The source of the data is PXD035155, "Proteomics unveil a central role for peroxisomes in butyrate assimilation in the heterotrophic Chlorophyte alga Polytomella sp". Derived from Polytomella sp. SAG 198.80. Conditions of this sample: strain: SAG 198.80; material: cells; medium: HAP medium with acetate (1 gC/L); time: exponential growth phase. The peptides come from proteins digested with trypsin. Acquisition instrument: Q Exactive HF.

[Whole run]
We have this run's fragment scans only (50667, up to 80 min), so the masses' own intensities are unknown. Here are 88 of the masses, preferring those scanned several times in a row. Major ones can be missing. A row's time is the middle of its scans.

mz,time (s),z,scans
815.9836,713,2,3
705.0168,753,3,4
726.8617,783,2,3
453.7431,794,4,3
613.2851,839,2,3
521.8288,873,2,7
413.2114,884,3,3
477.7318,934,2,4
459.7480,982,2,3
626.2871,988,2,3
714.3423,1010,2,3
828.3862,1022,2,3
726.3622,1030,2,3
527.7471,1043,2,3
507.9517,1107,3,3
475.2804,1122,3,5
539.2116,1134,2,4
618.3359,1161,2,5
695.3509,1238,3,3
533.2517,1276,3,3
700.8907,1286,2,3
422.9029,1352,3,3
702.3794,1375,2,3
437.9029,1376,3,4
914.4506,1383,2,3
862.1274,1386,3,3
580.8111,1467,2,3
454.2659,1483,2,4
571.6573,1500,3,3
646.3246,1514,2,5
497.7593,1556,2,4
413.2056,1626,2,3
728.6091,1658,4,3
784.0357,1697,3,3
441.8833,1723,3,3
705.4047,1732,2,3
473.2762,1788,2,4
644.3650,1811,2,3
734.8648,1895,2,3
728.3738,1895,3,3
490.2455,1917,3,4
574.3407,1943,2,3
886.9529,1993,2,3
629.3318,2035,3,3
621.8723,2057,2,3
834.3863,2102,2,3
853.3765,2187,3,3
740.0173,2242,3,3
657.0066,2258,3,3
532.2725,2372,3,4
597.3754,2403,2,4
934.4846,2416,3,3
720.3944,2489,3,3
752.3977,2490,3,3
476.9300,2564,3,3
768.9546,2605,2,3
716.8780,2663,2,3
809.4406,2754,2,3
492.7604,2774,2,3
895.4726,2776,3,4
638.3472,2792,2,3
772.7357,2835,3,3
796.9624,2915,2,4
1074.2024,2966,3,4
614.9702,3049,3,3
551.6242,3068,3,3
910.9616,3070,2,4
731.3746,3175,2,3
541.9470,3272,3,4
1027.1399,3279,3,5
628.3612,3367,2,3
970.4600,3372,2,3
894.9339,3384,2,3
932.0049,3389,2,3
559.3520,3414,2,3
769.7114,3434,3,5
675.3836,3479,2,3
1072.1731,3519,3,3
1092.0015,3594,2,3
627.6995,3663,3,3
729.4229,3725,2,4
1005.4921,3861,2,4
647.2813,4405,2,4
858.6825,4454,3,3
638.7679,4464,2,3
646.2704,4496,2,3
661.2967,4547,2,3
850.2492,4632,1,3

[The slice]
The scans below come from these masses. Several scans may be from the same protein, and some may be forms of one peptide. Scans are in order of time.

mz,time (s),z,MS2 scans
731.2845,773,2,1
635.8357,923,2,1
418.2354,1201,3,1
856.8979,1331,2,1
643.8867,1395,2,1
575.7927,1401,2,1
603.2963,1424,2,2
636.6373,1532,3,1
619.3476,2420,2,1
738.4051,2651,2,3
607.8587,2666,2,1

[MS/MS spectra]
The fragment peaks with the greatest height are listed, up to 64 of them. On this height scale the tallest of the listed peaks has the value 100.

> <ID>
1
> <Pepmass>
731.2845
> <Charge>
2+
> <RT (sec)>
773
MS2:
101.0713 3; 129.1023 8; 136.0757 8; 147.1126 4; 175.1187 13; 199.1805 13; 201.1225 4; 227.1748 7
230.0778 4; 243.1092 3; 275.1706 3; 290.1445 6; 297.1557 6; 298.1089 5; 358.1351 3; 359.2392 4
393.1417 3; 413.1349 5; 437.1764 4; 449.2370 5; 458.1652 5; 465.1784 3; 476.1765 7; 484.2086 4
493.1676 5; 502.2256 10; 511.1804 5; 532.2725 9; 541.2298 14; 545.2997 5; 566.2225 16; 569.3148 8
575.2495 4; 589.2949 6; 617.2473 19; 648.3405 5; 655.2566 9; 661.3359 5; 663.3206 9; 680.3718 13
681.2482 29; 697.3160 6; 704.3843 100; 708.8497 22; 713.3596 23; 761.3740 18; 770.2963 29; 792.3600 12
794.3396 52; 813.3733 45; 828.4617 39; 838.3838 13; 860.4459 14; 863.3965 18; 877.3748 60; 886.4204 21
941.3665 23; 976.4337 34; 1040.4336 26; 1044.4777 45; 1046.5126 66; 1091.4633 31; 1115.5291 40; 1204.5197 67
Interpreted peaks: [(101.07, "a2+"), (136.08, "imm. Y"), (175.12, "y1+"), (243.11, "b3+"), (290.14, "y2+"), (358.14, "b4+"), (437.18, "y3+"), (502.23, "y4-CH4SO+"), (566.22, "y4+"), (617.25, "y5-CH4SO+"), (681.25, "y5+"), (794.34, "y6+"), (877.37, "y7-CH4SO+"), (941.37, "y7+"), (1040.43, "y8-CH4SO+")]
Shortlist:
- GANDYM[Oxidation]LDEM[Oxidation]DR (probable)
Apparently also in the isolation window: AGQC[Carbamidomethyl]GEVSEADLAR, charge 2, m/z 731.84; its peaks: y3+ 359.24, y5+ 545.30, y7+ 761.37, y8+ 860.45, y10+ 1046.51

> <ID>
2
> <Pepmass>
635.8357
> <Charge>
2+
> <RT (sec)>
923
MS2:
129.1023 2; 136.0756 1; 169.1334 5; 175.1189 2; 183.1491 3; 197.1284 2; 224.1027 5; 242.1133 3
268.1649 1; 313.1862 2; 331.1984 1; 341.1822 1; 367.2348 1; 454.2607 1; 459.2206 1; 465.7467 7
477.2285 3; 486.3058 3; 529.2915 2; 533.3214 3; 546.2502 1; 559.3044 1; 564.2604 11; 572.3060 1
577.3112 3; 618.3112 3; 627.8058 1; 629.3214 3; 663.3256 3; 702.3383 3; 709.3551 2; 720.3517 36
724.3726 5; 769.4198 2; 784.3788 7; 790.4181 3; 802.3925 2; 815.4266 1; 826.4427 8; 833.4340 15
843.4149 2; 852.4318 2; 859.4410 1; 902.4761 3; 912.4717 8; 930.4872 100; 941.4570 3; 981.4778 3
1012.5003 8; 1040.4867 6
Interpreted peaks: [(129.10, "y1-H2O+"), (169.13, "internal-PV-CO"), (197.13, "internal-PV"), (224.10, "b3-H2O+"), (242.11, "b3+"), (268.16, "internal-PIG"), (313.19, "a4+"), (341.18, "b4+"), (367.23, "internal-VPIG"), (459.22, "y4-H2O+"), (465.75, "y9++"), (477.23, "y4+"), (546.25, "y5-H2O+"), (564.26, "y5+"), (663.33, "y6+"), (702.34, "y7-H2O+"), (720.35, "y7+"), (815.43, "y8-H2O+"), (833.43, "y8+"), (912.47, "y9-H2O+"), (930.49, "y9+")]
Shortlist:
- GSPVPIGVSSQDK (secure)
Apparently also in the isolation window: MEADGPADLPTR, charge 2, m/z 636.80; its peaks: y1+ 175.12, y4+ 486.31, y7+ 769.42, y8+ 826.44, y10+ 1012.50

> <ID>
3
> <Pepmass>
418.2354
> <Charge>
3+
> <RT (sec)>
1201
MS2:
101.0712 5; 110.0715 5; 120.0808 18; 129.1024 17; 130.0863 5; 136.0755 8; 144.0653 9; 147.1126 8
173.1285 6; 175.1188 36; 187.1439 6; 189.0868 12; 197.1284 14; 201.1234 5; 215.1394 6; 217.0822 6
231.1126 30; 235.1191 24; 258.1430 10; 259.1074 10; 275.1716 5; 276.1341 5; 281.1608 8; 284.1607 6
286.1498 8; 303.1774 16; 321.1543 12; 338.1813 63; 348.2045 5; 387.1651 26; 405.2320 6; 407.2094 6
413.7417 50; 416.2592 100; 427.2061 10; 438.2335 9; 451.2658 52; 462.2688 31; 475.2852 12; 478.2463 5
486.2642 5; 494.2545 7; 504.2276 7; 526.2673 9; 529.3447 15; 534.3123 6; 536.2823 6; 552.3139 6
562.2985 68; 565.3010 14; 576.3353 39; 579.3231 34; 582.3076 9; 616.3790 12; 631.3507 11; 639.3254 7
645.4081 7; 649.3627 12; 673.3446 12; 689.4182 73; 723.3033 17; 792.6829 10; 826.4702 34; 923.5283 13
Interpreted peaks: [(101.07, "imm. Q"), (110.07, "imm. H"), (129.10, "y1-H2O+"), (130.09, "y1-NH3+"), (147.11, "y1+"), (189.09, "a2+"), (217.08, "b2+"), (258.14, "y2-NH3+"), (275.17, "y2+"), (348.20, "internal-IPH"), (405.23, "y7-NH3++"), (413.74, "y7++"), (462.27, "y8++"), (475.29, "y4+"), (536.28, "internal-PHLTS"), (576.34, "y5+"), (649.36, "internal-PHLTSL"), (689.42, "y6+"), (826.47, "y7+"), (923.53, "y8+")]
Shortlist:
- DTIPHLTSLQK (secure)

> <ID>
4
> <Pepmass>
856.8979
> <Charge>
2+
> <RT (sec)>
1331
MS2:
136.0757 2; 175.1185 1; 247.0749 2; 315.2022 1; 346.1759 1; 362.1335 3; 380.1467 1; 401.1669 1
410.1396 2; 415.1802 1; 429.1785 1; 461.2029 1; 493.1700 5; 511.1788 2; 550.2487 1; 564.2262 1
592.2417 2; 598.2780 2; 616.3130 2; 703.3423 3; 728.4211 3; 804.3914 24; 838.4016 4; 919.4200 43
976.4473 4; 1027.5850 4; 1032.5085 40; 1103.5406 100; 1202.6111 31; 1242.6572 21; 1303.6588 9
Interpreted peaks: [(136.08, "imm. Y"), (175.12, "y1+"), (247.07, "b2+"), (362.13, "internal-DYT-H2O"), (380.15, "internal-DYT"), (410.14, "b3+"), (493.17, "b4-H2O+"), (511.18, "b4+"), (592.24, "b5-H2O+"), (616.31, "y5+"), (703.34, "y6+"), (804.39, "y7+"), (919.42, "y8+"), (1032.51, "y9+"), (1103.54, "y10+"), (1202.61, "y11+"), (1303.66, "y12+")]
Shortlist:
- MDYTVAIDTSQNAQR (secure)

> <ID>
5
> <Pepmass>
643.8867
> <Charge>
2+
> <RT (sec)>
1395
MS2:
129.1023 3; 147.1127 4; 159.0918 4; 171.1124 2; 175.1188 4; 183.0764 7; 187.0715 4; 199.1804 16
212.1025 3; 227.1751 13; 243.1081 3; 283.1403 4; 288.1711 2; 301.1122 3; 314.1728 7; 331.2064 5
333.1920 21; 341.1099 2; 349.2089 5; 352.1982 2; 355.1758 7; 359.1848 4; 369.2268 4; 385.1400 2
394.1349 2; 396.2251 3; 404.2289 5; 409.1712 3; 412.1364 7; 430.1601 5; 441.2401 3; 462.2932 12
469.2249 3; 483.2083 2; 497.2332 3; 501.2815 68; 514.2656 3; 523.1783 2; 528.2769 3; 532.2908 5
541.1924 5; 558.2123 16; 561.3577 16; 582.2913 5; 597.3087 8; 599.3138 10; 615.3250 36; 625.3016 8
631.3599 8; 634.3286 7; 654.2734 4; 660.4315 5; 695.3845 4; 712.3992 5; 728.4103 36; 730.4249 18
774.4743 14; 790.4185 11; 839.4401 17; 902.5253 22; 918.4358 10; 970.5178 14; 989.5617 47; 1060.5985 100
Interpreted peaks: [(129.10, "y1-H2O+"), (147.11, "y1+"), (199.18, "a2+"), (227.18, "b2+"), (243.11, "internal-GAN"), (349.21, "y3+"), (462.29, "y4+"), (561.36, "y5+"), (660.43, "y6+"), (774.47, "y7+"), (902.53, "y9+"), (989.56, "y10+"), (1060.60, "y11+")]
Shortlist:
- ILASGANVVLTTK (secure)

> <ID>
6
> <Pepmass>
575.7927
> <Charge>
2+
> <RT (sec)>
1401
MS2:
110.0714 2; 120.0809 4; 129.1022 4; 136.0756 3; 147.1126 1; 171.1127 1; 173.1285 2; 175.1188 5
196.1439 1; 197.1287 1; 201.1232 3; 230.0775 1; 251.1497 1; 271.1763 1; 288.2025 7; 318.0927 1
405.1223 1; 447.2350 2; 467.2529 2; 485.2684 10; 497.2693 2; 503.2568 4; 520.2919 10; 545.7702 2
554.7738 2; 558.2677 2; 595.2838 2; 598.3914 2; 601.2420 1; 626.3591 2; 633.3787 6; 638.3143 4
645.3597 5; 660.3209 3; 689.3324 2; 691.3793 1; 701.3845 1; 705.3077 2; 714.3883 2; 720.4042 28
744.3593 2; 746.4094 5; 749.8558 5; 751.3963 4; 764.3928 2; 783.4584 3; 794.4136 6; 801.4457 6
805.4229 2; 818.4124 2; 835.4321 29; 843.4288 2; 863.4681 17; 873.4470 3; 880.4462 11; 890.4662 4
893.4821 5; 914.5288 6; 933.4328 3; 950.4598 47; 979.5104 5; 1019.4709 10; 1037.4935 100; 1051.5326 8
Interpreted peaks: [(173.13, "a2+"), (175.12, "y1+"), (201.12, "b2+"), (271.18, "y2-NH3+"), (288.20, "y2+"), (318.09, "internal-SDD"), (405.12, "internal-SDDS"), (520.29, "y4+"), (633.38, "y5+"), (720.40, "y6+"), (818.41, "y7-NH3+"), (835.43, "y7+"), (933.43, "y8-NH3+"), (950.46, "y8+"), (1037.49, "y9+")]
Shortlist:
- ISDDSITMIR (secure)

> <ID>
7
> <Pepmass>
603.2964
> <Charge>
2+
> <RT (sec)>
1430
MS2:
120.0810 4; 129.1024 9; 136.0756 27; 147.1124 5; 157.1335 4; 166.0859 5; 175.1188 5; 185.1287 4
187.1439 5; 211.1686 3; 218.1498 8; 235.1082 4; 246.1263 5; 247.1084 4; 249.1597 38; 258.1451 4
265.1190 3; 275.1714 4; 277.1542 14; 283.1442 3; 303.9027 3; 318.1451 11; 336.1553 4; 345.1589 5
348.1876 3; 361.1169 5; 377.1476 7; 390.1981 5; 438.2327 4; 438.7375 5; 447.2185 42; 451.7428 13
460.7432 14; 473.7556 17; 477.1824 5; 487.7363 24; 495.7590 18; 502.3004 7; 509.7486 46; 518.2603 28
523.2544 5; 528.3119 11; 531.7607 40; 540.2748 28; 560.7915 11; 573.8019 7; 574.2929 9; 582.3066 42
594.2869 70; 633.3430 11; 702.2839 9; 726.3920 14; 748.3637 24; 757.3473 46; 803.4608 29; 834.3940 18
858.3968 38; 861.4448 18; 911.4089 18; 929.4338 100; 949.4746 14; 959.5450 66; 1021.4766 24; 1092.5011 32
Interpreted peaks: [(129.10, "y1-H2O+"), (147.11, "y1+"), (157.13, "a2+"), (185.13, "b2+"), (258.15, "y2-NH3+"), (275.17, "y2+"), (345.16, "b3+"), (502.30, "y4+"), (633.34, "y5+"), (748.36, "y6+"), (861.44, "y7+"), (1021.48, "y8+"), (1092.50, "y9+")]
Shortlist:
- IAC[Carbamidomethyl]LDMNLQK (probable)

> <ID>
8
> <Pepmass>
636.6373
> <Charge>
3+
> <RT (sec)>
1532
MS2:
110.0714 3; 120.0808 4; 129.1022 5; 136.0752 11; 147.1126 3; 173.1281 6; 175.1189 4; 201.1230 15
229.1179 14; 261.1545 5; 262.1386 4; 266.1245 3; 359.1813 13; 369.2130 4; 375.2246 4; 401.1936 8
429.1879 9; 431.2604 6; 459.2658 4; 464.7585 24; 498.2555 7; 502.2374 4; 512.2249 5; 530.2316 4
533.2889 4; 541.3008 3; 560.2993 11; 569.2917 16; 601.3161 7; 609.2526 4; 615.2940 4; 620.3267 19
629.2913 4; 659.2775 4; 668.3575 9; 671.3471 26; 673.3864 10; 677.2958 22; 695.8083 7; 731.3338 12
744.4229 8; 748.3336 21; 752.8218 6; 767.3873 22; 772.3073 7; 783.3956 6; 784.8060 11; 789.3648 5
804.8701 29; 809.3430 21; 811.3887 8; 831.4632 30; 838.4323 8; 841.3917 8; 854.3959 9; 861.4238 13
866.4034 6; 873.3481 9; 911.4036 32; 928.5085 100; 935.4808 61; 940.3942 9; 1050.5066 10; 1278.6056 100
Interpreted peaks: [(110.07, "imm. H"), (120.08, "imm. F"), (129.10, "y1-H2O+"), (136.08, "imm. Y"), (147.11, "y1+"), (173.13, "a2+"), (201.12, "b2+"), (262.14, "y2+"), (266.12, "internal-AGH"), (375.22, "y3+"), (429.19, "internal-YAGH"), (533.29, "y5+"), (620.33, "y6+"), (731.33, "b14++"), (767.39, "y7+"), (838.43, "y8+"), (935.48, "y9+"), (1050.51, "y10+"), (1278.61, "y12+")]
Shortlist:
- VTYAGHPMDPAFSSALDK isolated at M+1 (secure)

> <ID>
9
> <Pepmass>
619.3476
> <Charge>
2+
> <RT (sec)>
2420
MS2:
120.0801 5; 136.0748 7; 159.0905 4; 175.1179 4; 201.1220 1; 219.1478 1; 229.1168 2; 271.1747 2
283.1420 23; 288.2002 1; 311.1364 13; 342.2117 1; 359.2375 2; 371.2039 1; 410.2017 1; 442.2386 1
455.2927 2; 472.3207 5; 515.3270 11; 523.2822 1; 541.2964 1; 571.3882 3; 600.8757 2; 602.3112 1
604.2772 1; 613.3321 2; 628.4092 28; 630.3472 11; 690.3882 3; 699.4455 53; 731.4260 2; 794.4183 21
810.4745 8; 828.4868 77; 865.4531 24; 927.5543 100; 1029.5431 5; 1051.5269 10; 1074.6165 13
Interpreted peaks: [(120.08, "imm. F"), (136.07, "imm. Y"), (175.12, "y1+"), (201.12, "internal-VE-CO"), (229.12, "internal-VE"), (271.17, "y2-NH3+"), (283.14, "a2+"), (288.20, "y2+"), (311.14, "b2+"), (342.21, "y3-NH3+"), (359.24, "y3+"), (410.20, "b3+"), (455.29, "y4-NH3+"), (472.32, "y4+"), (571.39, "y5+"), (628.41, "y6+"), (699.45, "y7+"), (810.47, "y8-H2O+"), (828.49, "y8+"), (927.55, "y9+"), (1074.62, "y10+")]
Shortlist:
- YFVEAGVLAIR (secure)

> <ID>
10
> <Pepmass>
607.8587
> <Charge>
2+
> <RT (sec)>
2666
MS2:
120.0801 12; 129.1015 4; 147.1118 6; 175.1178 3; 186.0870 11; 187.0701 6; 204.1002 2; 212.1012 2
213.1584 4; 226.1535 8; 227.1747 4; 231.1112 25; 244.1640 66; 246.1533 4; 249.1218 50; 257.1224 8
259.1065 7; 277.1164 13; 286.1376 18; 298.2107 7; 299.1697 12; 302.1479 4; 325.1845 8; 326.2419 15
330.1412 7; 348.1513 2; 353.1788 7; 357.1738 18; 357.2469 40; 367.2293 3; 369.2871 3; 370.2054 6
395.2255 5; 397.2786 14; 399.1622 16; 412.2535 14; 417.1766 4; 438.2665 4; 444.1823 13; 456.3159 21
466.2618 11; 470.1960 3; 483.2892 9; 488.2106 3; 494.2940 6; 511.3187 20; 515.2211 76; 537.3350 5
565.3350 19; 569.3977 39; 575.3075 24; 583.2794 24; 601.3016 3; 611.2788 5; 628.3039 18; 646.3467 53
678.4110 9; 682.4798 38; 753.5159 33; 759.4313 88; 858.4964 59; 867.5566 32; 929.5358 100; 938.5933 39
Interpreted peaks: [(120.08, "imm. F"), (129.10, "y1-H2O+"), (147.11, "y1+"), (186.09, "internal-AN"), (213.16, "internal-LV"), (226.15, "y2-H2O+"), (227.17, "internal-LL"), (244.16, "y2+"), (249.12, "a2+"), (257.12, "internal-ANA"), (259.11, "b2-H2O+"), (277.12, "b2+"), (298.21, "internal-ALL"), (299.17, "internal-NAL"), (326.24, "internal-LLV"), (330.14, "b3-H2O+"), (348.15, "b3+"), (357.25, "y3+"), (370.21, "internal-ANAL"), (397.28, "internal-ALLV"), (412.25, "internal-NALL"), (444.18, "b4-H2O+"), (456.32, "y4+"), (515.22, "b5-H2O+"), (569.40, "y5+"), (628.30, "b6-H2O+"), (682.48, "y6+"), (753.52, "y7+"), (867.56, "y8+"), (938.59, "y9+")]
Shortlist:
- EFANALLVLPK (secure)

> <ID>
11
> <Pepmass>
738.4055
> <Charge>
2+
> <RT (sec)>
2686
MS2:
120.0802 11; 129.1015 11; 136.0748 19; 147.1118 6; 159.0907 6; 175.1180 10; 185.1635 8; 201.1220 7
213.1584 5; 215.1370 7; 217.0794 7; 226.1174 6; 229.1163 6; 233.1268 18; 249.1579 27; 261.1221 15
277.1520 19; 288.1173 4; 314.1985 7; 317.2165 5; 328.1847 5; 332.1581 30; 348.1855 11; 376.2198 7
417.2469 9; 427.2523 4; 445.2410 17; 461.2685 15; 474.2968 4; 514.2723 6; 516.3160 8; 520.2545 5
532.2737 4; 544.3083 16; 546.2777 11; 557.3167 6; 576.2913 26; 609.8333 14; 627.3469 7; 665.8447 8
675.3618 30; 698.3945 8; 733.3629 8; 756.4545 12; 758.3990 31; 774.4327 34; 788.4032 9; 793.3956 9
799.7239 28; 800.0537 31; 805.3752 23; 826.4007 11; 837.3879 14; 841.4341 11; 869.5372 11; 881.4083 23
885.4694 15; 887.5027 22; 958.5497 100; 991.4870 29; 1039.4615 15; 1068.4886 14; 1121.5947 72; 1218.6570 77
Interpreted peaks: [(129.10, "y1-H2O+"), (136.07, "imm. Y"), (147.11, "y1+"), (328.18, "internal-VDI"), (332.16, "internal-PYA"), (348.19, "y3+"), (427.25, "internal-LVVD"), (445.24, "internal-IPYA"), (461.27, "y4+"), (544.31, "internal-PYALV"), (576.29, "y5+"), (609.83, "y11++"), (675.36, "y6+"), (774.43, "y7+"), (887.50, "y8+"), (958.55, "y9+"), (1121.59, "y10+"), (1218.66, "y11+")]
Shortlist:
- SGIPYALVVDISNK (secure)

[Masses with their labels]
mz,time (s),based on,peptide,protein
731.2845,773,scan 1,GANDYM[Oxidation]LDEM[Oxidation]DR,T-complex protein 1 subunit alpha (A0A7S0UNY5)
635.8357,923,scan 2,GSPVPIGVSSQDK,glutaredoxin-dependent peroxiredoxin (A0A7S0UQP9)
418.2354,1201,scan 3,DTIPHLTSLQK,glutaredoxin-dependent peroxiredoxin (A0A7S0UQP9)
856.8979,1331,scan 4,MDYTVAIDTSQNAQR,glutaredoxin-dependent peroxiredoxin (A0A7S0UQP9)
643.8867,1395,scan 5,ILASGANVVLTTK,T-complex protein 1 subunit alpha (A0A7S0UNY5)
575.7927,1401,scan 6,ISDDSITMIR,T-complex protein 1 subunit alpha (A0A7S0UNY5)
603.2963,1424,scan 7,IAC[Carbamidomethyl]LDMNLQK,T-complex protein 1 subunit alpha (A0A7S0UNY5)
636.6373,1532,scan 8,VTYAGHPMDPAFSSALDK isolated at M+1,glutaredoxin-dependent peroxiredoxin (A0A7S0UQP9)
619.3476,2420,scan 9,YFVEAGVLAIR,T-complex protein 1 subunit alpha (A0A7S0UNY5)
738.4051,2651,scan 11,SGIPYALVVDISNK,glutaredoxin-dependent peroxiredoxin (A0A7S0UQP9)
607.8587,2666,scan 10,EFANALLVLPK,T-complex protein 1 subunit alpha (A0A7S0UNY5)

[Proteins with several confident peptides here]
- Scans 1, 5, 6, 7, 9 and 10: 6 peptides of T-complex protein 1 subunit alpha (PPAR00522_LOCUS1651, A0A7S0UNY5, Polytomella parva). These scans cover residues 241-250, 285-297, 306-316, 363-372, 386-397 and 447-457 of its 550 residues.
- Scans 2, 3, 4, 8 and 11: 5 peptides of glutaredoxin-dependent peroxiredoxin (PPAR00522_LOCUS1923, A0A7S0UQP9, Polytomella parva). These scans cover residues 19-31, 49-59, 91-105 and 114-145 of its 212 residues.